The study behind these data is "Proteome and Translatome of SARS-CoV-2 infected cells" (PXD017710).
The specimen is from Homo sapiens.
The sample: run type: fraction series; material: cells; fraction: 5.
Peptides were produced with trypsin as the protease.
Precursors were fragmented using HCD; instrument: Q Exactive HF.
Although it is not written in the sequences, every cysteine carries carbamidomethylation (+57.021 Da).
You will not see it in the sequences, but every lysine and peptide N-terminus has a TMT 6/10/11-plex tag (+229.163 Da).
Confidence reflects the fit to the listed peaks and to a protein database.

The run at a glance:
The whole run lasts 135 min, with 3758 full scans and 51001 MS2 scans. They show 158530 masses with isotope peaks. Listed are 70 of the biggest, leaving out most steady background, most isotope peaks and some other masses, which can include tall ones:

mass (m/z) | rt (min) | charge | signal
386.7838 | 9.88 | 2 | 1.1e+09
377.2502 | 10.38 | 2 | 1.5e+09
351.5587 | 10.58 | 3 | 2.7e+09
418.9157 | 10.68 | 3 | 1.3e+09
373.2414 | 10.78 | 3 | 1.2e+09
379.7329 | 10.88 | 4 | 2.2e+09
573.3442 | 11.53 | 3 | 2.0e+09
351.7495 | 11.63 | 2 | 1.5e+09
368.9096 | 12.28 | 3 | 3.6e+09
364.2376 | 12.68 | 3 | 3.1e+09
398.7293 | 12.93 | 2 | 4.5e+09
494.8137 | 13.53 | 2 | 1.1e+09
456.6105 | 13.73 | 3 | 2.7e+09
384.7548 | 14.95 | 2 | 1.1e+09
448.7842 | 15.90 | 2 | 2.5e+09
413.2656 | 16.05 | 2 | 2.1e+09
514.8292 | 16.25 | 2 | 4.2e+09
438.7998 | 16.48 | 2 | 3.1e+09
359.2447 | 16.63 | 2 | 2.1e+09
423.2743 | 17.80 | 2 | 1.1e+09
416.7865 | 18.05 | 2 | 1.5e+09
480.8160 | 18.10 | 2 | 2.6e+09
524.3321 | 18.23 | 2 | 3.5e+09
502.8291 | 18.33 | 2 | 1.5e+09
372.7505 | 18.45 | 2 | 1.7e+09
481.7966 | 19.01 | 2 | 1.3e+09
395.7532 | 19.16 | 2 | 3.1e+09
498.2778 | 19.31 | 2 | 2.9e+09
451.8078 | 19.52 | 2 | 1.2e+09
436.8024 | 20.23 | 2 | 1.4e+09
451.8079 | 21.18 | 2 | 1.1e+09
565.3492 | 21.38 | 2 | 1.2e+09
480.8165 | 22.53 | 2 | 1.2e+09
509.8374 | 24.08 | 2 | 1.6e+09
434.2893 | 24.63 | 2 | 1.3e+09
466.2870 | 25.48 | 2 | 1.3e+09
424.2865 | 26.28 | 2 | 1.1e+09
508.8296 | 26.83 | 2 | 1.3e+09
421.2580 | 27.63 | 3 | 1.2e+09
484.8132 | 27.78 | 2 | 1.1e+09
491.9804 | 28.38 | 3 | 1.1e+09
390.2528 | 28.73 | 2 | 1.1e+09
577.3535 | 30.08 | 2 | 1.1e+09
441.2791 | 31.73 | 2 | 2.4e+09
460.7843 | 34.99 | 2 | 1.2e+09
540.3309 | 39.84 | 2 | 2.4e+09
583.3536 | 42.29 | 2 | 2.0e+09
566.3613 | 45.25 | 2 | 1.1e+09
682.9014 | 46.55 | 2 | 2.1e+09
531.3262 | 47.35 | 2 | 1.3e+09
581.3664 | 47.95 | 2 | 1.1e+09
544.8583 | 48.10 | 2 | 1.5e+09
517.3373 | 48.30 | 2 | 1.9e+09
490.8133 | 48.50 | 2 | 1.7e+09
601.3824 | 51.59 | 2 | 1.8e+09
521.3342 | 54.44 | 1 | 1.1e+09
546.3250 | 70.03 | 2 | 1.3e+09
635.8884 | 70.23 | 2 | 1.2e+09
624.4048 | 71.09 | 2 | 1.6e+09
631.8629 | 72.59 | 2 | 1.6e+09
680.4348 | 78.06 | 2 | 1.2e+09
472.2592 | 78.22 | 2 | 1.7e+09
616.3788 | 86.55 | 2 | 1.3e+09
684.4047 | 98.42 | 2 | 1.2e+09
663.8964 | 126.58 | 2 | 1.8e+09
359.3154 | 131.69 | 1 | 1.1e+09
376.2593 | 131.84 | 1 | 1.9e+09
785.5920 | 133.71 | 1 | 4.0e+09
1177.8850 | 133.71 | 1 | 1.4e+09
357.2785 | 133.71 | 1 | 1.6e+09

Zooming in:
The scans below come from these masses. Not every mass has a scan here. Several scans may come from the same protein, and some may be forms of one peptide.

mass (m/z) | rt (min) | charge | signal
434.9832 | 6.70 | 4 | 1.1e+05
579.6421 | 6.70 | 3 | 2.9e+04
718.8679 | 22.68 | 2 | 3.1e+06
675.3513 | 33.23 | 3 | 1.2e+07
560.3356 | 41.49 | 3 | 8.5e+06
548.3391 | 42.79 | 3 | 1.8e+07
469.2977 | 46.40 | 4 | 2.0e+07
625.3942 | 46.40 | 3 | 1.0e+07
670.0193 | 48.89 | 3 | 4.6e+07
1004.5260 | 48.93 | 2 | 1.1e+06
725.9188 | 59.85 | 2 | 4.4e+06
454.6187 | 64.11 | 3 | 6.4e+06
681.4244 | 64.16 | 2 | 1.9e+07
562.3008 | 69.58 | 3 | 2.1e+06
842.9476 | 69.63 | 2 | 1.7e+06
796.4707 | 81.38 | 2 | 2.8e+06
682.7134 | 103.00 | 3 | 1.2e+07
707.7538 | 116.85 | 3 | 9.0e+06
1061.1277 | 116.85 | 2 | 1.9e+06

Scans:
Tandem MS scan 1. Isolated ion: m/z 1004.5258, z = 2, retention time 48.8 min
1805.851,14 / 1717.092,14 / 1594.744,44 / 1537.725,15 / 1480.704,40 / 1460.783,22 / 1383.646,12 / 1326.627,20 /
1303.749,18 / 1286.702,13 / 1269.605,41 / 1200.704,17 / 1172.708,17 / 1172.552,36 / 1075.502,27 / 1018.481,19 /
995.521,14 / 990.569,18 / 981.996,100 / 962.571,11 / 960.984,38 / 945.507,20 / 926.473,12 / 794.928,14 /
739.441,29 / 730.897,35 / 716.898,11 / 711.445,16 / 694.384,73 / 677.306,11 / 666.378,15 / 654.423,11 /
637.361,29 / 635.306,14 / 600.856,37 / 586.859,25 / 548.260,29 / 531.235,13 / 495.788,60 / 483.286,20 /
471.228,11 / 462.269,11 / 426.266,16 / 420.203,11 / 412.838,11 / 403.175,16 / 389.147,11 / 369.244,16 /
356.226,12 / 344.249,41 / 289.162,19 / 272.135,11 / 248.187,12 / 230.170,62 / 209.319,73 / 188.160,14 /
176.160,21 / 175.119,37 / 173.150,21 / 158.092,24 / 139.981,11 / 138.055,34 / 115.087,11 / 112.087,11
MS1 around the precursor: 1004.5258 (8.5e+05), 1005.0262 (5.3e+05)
Identified fragments: 175.119 y1, 289.162 y3, 420.203 y4, 548.260 y5, 677.306 y6, 1018.481 y9, 1075.502 y10, 1172.552 y11, 1269.605 y12, 635.306 y12(2+), 1326.627 y13, 1383.646 y14, 1480.704 y15, 1537.725 y16, 1594.744 y17, 739.441 b6, 990.569 b9, 495.788 b9(2+), 1200.704 b11, 600.856 b11(2+), 666.378 b12(2+), 1460.783 b13, 730.897 b13(2+), 794.928 b14(2+), 158.092 y1-NH3, 272.135 y3-NH3, 403.175 y4-NH3, 531.235 y5-NH3, 711.445 a6, 962.571 a9, 1172.708 a11, 995.521 prec-H2O(2+), 389.147 int. MEQ, 462.269 int. PPGPL, 471.228 int. PLME, 112.087 immonium R-NH3, 230.170 whole tag
Suggested sequence: R[Dimethyl]GGPGGPPGPLMEQMGGR - 0.90

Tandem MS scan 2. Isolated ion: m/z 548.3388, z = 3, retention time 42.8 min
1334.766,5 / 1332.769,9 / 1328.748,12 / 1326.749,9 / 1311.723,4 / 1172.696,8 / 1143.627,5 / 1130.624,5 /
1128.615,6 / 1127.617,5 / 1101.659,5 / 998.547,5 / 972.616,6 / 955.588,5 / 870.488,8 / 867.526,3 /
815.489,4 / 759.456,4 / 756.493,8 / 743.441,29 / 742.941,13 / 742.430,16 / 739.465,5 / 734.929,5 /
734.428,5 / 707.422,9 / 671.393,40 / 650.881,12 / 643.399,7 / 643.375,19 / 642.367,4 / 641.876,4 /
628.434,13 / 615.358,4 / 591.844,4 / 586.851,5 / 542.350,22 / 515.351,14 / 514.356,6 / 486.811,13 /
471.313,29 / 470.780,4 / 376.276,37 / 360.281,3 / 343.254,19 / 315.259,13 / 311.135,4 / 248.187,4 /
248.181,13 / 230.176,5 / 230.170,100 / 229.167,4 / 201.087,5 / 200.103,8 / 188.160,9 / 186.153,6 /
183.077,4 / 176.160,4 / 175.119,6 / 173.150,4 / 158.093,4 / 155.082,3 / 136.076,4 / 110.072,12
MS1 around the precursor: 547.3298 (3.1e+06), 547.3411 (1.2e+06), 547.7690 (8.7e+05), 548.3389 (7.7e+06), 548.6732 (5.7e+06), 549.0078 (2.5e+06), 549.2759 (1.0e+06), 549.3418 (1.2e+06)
Identified fragments: 376.276 y1, 972.616 y6, 486.811 y6(2+), 1101.659 y7, 1172.696 y8, 586.851 y8(2+), 650.881 y9(2+), 343.254 b1, 471.313 b2, 542.350 b3, 671.393 b4, 742.430 b5, 870.488 b6, 998.547 b7, 515.351 y2-NH3, 628.434 y3-NH3, 756.493 y4-NH3, 955.588 y6-NH3, 641.876 y9-H2O(2+), 642.367 y9-NH3(2+), 315.259 a1, 514.356 a3, 643.399 a4, 183.077 int. AE-H2O, 200.103 int. QA, 201.087 int. AE, 230.170 whole tag
Suggested sequence: LQAEAQQLRK - 0.99

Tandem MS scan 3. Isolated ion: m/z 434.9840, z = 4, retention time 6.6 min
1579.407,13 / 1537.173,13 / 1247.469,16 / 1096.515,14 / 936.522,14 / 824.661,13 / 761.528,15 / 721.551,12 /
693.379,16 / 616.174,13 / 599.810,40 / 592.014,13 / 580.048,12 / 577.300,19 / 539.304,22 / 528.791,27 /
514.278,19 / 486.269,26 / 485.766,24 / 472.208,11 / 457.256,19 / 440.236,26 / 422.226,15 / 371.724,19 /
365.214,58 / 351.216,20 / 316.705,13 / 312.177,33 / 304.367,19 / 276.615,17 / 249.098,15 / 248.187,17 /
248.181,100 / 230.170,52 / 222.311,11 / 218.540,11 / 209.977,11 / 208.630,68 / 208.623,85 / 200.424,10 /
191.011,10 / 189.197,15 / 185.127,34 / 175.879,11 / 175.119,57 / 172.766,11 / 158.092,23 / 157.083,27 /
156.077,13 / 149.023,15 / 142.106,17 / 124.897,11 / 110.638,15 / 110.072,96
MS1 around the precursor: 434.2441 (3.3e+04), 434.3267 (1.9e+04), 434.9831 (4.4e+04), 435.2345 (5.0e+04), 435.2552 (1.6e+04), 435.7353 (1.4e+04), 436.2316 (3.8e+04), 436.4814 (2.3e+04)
Identified fragments: 175.119 y1, 312.177 y2, 440.236 y3, 539.304 y4, 365.214 b5(2+), 457.256 b7(2+), 485.766 b8(2+), 514.278 b9(2+), 599.810 b11(2+), 158.092 y1-NH3, 422.226 y3-H2O, 110.072 immonium H, 230.170 whole tag, 486.269 b8(2+)+i
Suggested sequence: GSR[Dimethyl]GNPSGGGNVQHR - 0.85

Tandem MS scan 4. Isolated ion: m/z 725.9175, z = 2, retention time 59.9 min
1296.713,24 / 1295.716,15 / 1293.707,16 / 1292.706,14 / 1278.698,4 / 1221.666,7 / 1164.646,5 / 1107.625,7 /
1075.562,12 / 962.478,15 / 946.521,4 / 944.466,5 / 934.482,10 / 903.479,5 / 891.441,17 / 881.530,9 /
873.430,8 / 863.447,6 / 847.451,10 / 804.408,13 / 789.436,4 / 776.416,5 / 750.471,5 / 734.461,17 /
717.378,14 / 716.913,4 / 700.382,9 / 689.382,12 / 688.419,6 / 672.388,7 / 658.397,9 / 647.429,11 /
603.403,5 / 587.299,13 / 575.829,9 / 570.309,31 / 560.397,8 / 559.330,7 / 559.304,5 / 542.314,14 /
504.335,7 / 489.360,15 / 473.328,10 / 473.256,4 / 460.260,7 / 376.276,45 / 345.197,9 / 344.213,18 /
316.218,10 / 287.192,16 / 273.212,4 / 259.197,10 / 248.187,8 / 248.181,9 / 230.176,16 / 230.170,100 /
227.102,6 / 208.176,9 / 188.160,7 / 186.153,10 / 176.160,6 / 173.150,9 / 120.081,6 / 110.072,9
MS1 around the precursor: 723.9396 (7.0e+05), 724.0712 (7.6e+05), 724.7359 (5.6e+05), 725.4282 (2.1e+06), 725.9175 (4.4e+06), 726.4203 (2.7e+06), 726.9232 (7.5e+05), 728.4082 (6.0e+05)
Identified fragments: 376.276 y1, 489.360 y2, 560.397 y3, 647.429 y4, 734.461 y5, 881.530 y6, 1107.625 y8, 1164.646 y9, 287.192 b1, 344.213 b2, 570.309 b4, 717.378 b5, 804.408 b6, 891.441 b7, 962.478 b8, 1075.562 b9, 873.430 b7-H2O, 944.466 b8-H2O, 259.197 a1, 316.218 a2, 542.314 a4, 689.382 a5, 776.416 a6, 863.447 a7, 934.482 a8, 716.913 prec-H2O(2+), 120.081 immonium F, 230.170 whole tag
Suggested sequence: GGPEFSSALK - 0.99
Probably mixed in: DQNIFVQK [z=2] - 473.256 b2, 504.335 y2, 587.299 b3, 603.403 y3, 700.382 b4, 750.471 y4, 847.451 b5, 946.521 b6

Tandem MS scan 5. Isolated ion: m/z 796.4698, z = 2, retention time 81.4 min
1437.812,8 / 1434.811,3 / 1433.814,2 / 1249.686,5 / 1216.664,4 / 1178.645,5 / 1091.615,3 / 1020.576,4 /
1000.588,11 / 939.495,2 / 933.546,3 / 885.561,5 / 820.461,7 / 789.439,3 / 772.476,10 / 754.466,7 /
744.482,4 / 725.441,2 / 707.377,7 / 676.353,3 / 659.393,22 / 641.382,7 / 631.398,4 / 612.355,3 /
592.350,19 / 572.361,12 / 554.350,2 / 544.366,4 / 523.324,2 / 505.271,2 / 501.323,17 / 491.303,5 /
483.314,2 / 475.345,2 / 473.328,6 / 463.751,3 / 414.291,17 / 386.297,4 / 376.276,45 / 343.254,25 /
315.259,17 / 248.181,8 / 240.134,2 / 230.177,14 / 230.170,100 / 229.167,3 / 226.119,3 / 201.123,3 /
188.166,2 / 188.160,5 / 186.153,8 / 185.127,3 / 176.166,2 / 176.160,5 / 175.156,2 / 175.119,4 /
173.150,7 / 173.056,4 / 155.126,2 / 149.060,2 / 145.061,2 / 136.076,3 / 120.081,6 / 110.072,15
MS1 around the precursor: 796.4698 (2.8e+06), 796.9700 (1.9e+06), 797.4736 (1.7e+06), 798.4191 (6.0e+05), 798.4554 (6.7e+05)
Identified fragments: 376.276 y1, 491.303 y2, 592.350 y3, 707.377 y4, 820.461 y5, 933.546 y6, 1020.576 y7, 1091.615 y8, 1178.645 y9, 1249.686 y10, 343.254 b1, 414.291 b2, 501.323 b3, 572.361 b4, 659.393 b5, 772.476 b6, 885.561 b7, 1000.588 b8, 1216.664 b10, 483.314 b3-H2O, 554.350 b4-H2O, 641.382 b5-H2O, 754.466 b6-H2O, 315.259 a1, 386.297 a2, 473.328 a3, 544.366 a4, 631.398 a5, 744.482 a6, 201.123 int. SL, 230.170 whole tag
Suggested sequence: LASASLLDTDK - 0.99

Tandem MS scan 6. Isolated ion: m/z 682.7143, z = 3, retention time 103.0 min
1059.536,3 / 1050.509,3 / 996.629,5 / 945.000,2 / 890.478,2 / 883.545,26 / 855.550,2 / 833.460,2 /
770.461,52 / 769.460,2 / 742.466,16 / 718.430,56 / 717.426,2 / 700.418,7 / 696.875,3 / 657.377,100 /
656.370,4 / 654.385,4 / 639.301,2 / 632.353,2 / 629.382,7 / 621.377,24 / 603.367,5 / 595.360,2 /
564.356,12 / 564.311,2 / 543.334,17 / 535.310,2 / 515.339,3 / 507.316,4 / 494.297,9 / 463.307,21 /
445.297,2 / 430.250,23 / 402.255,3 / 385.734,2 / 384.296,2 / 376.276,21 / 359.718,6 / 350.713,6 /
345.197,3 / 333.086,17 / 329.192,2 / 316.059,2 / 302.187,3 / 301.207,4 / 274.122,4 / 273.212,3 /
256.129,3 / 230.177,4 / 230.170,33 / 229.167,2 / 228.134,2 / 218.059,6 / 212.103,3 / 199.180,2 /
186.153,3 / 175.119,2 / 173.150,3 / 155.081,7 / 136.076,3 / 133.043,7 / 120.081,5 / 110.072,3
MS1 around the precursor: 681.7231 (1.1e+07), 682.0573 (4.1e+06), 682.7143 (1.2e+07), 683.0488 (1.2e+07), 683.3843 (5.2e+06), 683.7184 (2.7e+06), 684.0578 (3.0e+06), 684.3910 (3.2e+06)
Identified fragments: 376.276 y1, 463.307 y2, 564.356 y3, 621.377 y4, 718.430 y5, 359.718 y5(2+), 833.460 y6, 890.478 y7, 1050.509 y8, 301.207 b1, 430.250 b2, 543.334 b3, 657.377 b4, 770.461 b5, 883.545 b6, 996.629 b7, 445.297 y2-H2O, 603.367 y4-H2O, 302.187 y4-H2O(2+), 700.418 y5-H2O, 350.713 y5-H2O(2+), 273.212 a1, 402.255 a2, 515.339 a3, 629.382 a4, 742.466 a5, 855.550 a6, 155.081 int. PG, 218.059 int. CG, 228.134 int. IN, 256.129 int. PGT, 274.122 int. LC, 333.086 int. CGD, 133.043 immonium C(cam), 230.170 whole tag
Suggested sequence: AEINILLCGDPGTSK - 0.99

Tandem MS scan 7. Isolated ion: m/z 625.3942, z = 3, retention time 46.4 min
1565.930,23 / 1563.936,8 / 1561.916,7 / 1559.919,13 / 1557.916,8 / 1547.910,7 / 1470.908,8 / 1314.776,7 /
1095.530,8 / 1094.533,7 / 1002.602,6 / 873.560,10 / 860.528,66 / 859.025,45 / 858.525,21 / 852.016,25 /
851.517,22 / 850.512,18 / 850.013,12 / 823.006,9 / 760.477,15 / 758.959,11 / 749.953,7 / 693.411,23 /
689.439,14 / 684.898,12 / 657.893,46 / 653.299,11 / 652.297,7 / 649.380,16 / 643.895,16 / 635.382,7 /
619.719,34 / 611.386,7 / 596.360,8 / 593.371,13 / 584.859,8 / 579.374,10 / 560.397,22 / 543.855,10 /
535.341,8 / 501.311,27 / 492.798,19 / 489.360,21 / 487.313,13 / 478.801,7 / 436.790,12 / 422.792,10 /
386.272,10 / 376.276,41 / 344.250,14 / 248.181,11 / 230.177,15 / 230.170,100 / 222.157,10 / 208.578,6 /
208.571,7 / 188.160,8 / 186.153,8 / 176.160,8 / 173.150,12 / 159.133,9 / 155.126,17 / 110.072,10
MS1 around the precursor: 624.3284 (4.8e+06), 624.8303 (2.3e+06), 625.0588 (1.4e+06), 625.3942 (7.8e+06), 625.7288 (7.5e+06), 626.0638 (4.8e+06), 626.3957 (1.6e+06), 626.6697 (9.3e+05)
Identified fragments: 376.276 y1, 489.360 y2, 560.397 y3, 689.439 y4, 760.477 y5, 873.560 y6, 1002.602 y7, 386.272 b1, 436.790 b3(2+), 501.311 b4(2+), 593.371 b6(2+), 1314.776 b7, 657.893 b7(2+), 693.411 b8(2+), 749.953 b9(2+), 492.798 b4-NH3(2+), 584.859 b6-NH3(2+), 649.380 b7-NH3(2+), 684.898 b8-NH3(2+), 619.719 prec-NH3(3+), 230.170 whole tag
Suggested sequence: RKEELAEALK - 0.99

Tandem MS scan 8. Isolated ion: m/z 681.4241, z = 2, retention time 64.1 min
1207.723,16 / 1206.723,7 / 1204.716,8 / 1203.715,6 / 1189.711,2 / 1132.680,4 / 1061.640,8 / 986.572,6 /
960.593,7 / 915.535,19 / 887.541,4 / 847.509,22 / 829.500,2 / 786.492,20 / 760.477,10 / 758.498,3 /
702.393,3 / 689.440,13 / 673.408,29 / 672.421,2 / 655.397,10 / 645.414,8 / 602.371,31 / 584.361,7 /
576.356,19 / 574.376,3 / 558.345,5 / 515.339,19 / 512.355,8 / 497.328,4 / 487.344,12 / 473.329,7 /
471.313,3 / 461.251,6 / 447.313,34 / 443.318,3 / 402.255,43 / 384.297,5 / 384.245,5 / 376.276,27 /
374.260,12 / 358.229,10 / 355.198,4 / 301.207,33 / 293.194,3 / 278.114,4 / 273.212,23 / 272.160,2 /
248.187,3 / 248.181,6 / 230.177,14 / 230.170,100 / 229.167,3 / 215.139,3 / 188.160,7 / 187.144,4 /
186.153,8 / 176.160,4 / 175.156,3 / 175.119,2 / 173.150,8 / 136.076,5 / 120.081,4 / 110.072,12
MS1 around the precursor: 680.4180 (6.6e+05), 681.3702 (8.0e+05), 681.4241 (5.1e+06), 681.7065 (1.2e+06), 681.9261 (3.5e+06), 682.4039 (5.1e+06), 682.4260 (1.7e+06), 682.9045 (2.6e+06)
Identified fragments: 376.276 y1, 447.313 y2, 576.356 y3, 689.440 y4, 760.477 y5, 847.509 y6, 960.593 y7, 1061.640 y8, 301.207 b1, 402.255 b2, 515.339 b3, 602.371 b4, 673.408 b5, 786.492 b6, 915.535 b7, 986.572 b8, 558.345 y3-H2O, 829.500 y6-H2O, 384.245 b2-H2O, 497.328 b3-H2O, 584.361 b4-H2O, 655.397 b5-H2O, 273.212 a1, 374.260 a2, 487.344 a3, 574.376 a4, 645.414 a5, 758.498 a6, 887.541 a7, 672.421 prec-H2O(2+), 187.144 int. TI-CO, 215.139 int. TI, 272.160 int. ISA, 230.170 whole tag
Suggested sequence: ATISALEAK - 0.99

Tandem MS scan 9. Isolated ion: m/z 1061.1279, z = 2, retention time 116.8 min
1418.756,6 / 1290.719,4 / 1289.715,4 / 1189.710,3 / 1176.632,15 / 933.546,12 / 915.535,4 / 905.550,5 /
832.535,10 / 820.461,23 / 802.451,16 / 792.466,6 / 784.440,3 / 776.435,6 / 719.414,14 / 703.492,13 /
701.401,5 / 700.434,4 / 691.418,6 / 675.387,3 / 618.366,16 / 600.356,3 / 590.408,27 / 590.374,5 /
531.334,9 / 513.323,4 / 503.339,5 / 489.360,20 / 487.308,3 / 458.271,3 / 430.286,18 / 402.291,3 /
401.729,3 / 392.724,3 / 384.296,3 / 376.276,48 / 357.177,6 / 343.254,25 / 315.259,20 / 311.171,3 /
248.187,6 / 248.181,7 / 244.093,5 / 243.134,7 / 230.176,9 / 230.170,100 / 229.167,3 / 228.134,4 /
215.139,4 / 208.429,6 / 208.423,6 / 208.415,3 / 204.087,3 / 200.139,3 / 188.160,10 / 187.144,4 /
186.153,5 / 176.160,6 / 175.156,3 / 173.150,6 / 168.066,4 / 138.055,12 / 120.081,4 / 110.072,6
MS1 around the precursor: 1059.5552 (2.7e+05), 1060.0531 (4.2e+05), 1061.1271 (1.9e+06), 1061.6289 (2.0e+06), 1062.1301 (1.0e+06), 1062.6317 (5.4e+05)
Identified fragments: 376.276 y1, 489.360 y2, 590.408 y3, 703.492 y4, 832.535 y5, 343.254 b1, 430.286 b2, 531.334 b3, 618.366 b4, 719.414 b5, 820.461 b6, 933.546 b7, 1176.632 b9, 1289.715 b10, 1418.756 b11, 513.323 b3-H2O, 600.356 b4-H2O, 701.401 b5-H2O, 802.451 b6-H2O, 915.535 b7-H2O, 315.259 a1, 402.291 a2, 503.339 a3, 590.374 a4, 691.418 a5, 792.466 a6, 905.550 a7, 187.144 int. TI-CO, 200.139 int. NI-CO, 215.139 int. TI, 228.134 int. NI, 243.134 int. IE, 244.093 int. EN, 357.177 int. IEN, 230.170 whole tag, 1290.719 b10+i
Suggested sequence: LSTSTTIENIEITIK - 0.99

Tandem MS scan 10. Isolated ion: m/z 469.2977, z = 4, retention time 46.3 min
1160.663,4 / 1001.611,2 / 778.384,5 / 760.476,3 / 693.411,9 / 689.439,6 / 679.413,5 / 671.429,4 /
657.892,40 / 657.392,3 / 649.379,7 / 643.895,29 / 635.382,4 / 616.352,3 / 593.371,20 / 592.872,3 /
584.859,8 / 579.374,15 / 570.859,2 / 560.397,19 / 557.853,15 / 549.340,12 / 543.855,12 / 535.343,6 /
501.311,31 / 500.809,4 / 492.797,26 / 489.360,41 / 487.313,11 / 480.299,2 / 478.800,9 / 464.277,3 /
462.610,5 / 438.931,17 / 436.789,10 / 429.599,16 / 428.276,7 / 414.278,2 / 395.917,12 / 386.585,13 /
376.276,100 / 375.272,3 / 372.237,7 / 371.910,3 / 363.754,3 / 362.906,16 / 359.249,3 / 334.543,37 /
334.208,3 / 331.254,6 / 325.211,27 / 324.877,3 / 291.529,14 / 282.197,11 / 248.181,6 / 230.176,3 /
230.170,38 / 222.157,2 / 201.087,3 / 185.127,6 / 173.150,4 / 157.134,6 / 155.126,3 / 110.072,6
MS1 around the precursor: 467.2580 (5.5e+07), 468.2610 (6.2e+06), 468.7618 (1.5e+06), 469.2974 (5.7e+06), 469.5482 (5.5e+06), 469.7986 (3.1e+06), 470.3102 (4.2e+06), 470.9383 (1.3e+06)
The same neutral mass as scan 7, at another charge and at about the same time. Recurring here: that scan's b6(2+), b7(2+), b8(2+), y1, y2, y3, y4 and y5.
Identified fragments: 376.276 y1, 489.360 y2, 560.397 y3, 689.439 y4, 760.476 y5, 436.789 b3(2+), 291.529 b3(3+), 1001.611 b4, 501.311 b4(2+), 334.543 b4(3+), 557.853 b5(2+), 372.237 b5(3+), 593.371 b6(2+), 395.917 b6(3+), 657.892 b7(2+), 438.931 b7(3+), 693.411 b8(2+), 462.610 b8(3+), 359.249 y1-NH3, 671.429 y4-H2O, 363.754 b2-NH3(2+), 428.276 b3-NH3(2+), 492.797 b4-NH3(2+), 549.340 b5-NH3(2+), 584.859 b6-NH3(2+), 649.379 b7-NH3(2+), 157.134 int. LA-CO, 185.127 int. LA, 201.087 int. AE, 616.352 int. KEE, 230.170 whole tag
Suggested sequence: RKEELAEALK - 0.99

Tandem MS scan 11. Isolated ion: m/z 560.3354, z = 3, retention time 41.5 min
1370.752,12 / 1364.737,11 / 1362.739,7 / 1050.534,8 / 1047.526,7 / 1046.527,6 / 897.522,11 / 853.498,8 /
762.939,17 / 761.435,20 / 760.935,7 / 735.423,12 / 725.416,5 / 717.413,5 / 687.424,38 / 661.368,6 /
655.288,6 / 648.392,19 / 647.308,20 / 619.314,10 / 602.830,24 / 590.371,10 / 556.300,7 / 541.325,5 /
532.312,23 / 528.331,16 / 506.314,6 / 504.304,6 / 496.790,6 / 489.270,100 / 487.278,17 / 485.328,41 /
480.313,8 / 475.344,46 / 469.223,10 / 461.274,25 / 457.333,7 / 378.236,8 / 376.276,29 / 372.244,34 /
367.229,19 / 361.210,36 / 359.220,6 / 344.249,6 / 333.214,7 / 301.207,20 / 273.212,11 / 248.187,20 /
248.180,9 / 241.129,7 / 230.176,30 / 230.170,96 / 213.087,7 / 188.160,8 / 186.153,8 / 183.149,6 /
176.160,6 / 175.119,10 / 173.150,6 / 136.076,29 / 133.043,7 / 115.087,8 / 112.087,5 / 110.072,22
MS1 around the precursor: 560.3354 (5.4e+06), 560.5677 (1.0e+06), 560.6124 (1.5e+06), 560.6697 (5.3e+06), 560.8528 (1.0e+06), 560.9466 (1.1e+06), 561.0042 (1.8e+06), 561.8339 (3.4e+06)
Identified fragments: 376.276 y1, 475.344 y2, 590.371 y3, 687.424 y4, 301.207 b1, 372.244 b2, 485.328 b3, 648.392 b4, 735.423 b5, 496.790 b7(2+), 602.830 b9(2+), 717.413 b5-H2O, 273.212 a1, 344.249 a2, 457.333 a3, 112.087 immonium R-NH3, 136.076 immonium Y, 230.170 whole tag
Suggested sequence: AAIYSTRPDVK - 0.99

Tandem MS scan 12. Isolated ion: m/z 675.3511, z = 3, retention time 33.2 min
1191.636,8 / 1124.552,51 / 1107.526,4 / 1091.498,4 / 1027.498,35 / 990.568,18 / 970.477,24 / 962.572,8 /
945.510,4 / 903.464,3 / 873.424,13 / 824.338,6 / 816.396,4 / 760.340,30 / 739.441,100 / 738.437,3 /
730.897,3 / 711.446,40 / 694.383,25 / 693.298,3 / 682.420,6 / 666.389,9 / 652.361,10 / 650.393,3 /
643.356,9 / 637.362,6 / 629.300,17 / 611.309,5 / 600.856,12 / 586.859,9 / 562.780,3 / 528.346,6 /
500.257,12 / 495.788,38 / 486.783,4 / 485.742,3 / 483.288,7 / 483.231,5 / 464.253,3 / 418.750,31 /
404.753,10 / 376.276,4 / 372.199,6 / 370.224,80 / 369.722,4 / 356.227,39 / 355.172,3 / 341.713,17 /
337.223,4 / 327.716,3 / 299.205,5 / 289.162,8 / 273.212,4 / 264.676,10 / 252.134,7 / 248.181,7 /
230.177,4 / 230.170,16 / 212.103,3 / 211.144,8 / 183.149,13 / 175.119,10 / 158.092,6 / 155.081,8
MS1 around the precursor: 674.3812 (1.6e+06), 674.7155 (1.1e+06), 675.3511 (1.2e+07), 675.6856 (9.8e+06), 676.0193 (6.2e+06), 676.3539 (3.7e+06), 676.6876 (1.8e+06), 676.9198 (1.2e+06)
Compared with scan 1, this peptide measures about 15.99 Da heavier. The peaks in common include that scan's b6, b9, b9(2+), b11(2+), b13(2+), y1 and y3. Moved by the same mass: scan 1's y6 to 693.298, y10 to 1091.498.
Identified fragments: 175.119 y1, 289.162 y3, 693.298 y6, 824.338 y7, 1091.498 y10, 528.346 b3, 264.676 b3(2+), 682.420 b5, 341.713 b5(2+), 739.441 b6, 370.224 b6(2+), 418.750 b7(2+), 990.568 b9, 495.788 b9(2+), 600.856 b11(2+), 730.897 b13(2+), 158.092 y1-NH3, 372.199 y4-CH4SO, 500.257 y5-CH4SO, 629.300 y6-CH4SO, 760.340 y7-CH4SO, 873.424 y8-CH4SO, 970.477 y9-CH4SO, 1027.498 y10-CH4SO, 1124.552 y11-CH4SO, 486.783 b9-H2O(2+), 711.446 a6, 962.572 a9, 155.081 int. GP, 183.149 int. PL-CO, 211.144 int. PL, 212.103 int. GGP, 252.134 int. GPP, 230.170 whole tag
Suggested sequence: R[Dimethyl]GGPGGPPGPLMEQM[Oxidation]GGR - 0.85

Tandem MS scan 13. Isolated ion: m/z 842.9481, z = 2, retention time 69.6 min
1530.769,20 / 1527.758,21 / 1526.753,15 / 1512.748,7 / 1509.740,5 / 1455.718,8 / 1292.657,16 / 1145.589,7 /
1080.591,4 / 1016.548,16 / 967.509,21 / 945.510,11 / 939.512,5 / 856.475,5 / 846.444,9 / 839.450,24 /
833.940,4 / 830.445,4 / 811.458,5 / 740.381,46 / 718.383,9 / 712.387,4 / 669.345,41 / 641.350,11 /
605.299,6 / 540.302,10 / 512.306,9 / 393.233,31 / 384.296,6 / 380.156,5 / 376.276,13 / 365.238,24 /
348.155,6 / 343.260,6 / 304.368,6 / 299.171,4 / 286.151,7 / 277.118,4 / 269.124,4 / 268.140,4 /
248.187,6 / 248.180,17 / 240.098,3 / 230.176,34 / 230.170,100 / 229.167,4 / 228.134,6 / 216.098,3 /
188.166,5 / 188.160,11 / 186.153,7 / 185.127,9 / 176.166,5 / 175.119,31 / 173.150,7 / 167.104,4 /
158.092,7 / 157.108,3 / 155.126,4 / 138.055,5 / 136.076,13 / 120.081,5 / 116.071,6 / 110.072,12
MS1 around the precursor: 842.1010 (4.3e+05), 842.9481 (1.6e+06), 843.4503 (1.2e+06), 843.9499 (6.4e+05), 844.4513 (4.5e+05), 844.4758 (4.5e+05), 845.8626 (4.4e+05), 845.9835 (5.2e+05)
Identified fragments: 175.119 y1, 605.299 y5, 718.383 y6, 846.444 y7, 945.510 y8, 1016.548 y9, 1145.589 y10, 1292.657 y11, 393.233 b1, 540.302 b2, 669.345 b3, 740.381 b4, 839.450 b5, 967.509 b6, 1080.591 b7, 157.108 y1-H2O, 158.092 y1-NH3, 286.151 y2-NH3, 365.238 a1, 512.306 a2, 641.350 a3, 712.387 a4, 811.458 a5, 939.512 a6, 833.940 prec-H2O(2+), 216.098 int. SQ, 228.134 int. VQ, 277.118 int. FE, 299.171 int. AVQ, 348.155 int. FEA, 120.081 immonium F, 136.076 immonium Y, 230.170 whole tag
Suggested sequence: YFEAVQLSSQQR - 0.99

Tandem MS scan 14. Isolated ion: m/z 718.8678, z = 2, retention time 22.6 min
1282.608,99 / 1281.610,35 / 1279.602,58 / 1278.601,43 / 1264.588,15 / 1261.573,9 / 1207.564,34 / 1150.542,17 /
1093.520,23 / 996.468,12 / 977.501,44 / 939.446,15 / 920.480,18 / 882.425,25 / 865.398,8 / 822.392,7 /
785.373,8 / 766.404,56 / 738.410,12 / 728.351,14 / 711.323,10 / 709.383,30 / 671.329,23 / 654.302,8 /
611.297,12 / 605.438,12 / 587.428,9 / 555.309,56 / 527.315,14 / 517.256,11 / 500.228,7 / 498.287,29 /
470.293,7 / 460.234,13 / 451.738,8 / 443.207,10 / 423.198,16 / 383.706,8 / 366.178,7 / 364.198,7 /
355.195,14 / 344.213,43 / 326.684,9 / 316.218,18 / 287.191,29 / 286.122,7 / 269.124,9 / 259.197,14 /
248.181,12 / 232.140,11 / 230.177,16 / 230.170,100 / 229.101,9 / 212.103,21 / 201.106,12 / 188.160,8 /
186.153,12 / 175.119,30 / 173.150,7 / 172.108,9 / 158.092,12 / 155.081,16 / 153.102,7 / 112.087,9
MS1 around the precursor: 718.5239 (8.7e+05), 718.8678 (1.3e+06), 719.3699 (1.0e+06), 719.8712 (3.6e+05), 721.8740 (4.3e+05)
Identified fragments: 175.119 y1, 232.140 y2, 460.234 y4, 517.256 y5, 671.329 y7, 728.351 y8, 785.373 y9, 882.425 y10, 939.446 y11, 996.468 y12, 1093.520 y13, 1150.542 y14, 287.191 b1, 344.213 b2, 498.287 b4, 555.309 b5, 709.383 b7, 766.404 b8, 920.480 b10, 977.501 b11, 158.092 y1-NH3, 443.207 y4-NH3, 500.228 y5-NH3, 654.302 y7-NH3, 711.323 y8-NH3, 865.398 y10-NH3, 259.197 a1, 316.218 a2, 470.293 a4, 527.315 a5, 738.410 a8, 155.081 int. GP, 201.106 int. PM-CO, 212.103 int. GPG, 229.101 int. PM, 269.124 int. GPGG, 286.122 int. GPM, 366.178 int. PGGPG, 423.198 int. PGGPGG, 112.087 immonium R-NH3, 230.170 whole tag
Suggested sequence: GGPGGPGGPGGPMGR - 0.99

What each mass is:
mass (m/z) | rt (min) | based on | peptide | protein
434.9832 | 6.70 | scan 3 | GSR[Dimethyl]GNPSGGGNVQHR | EWSR1
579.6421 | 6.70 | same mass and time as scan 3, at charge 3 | GSR[Dimethyl]GNPSGGGNVQHR | EWSR1
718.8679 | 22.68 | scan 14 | GGPGGPGGPGGPMGR | EWSR1
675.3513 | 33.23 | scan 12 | R[Dimethyl]GGPGGPPGPLMEQM[Oxidation]GGR | EWSR1
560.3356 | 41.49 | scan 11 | AAIYSTRPDVK | ADD3
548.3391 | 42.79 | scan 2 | LQAEAQQLRK | CDC37
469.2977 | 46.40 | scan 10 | RKEELAEALK | MCM4
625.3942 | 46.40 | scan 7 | RKEELAEALK | MCM4
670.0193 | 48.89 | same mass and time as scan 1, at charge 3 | R[Dimethyl]GGPGGPPGPLMEQMGGR | EWSR1
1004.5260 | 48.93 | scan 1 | R[Dimethyl]GGPGGPPGPLMEQMGGR | EWSR1
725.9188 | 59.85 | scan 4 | GGPEFSSALK | AATF
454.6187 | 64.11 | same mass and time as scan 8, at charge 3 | ATISALEAK | MYH10
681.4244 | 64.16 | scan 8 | ATISALEAK | MYH10
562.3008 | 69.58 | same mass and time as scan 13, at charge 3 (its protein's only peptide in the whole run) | YFEAVQLSSQQR | UBR1 (rests on one peptide)
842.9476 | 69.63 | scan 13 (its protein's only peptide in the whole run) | YFEAVQLSSQQR | UBR1 (rests on one peptide)
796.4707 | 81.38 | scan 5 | LASASLLDTDK | AATF
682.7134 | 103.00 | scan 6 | AEINILLCGDPGTSK | MCM4
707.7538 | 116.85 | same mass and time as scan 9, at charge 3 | LSTSTTIENIEITIK | ADD3
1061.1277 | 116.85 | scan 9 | LSTSTTIENIEITIK | ADD3

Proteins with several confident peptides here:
- Scans 1, 3, 12 and 14: 3 peptides of RNA-binding protein EWS (EWSR1, Q01844). These scans cover residues 472-486, 504-518 and 615-632 of its 656 residues.
- Scans 4 and 5: 2 peptides of Protein AATF (AATF, Q9NY61). These scans cover residues 59-69 and 267-276 of its 560 residues.
- Scans 6, 7 and 10: 2 peptides of DNA replication licensing factor MCM4 (MCM4, P33991). These scans cover residues 502-516 and 797-806 of its 863 residues.
- Scans 9 and 11: 2 peptides of Gamma-adducin (ADD3, Q9UEY8). These scans cover residues 217-227 and 649-663 of its 706 residues.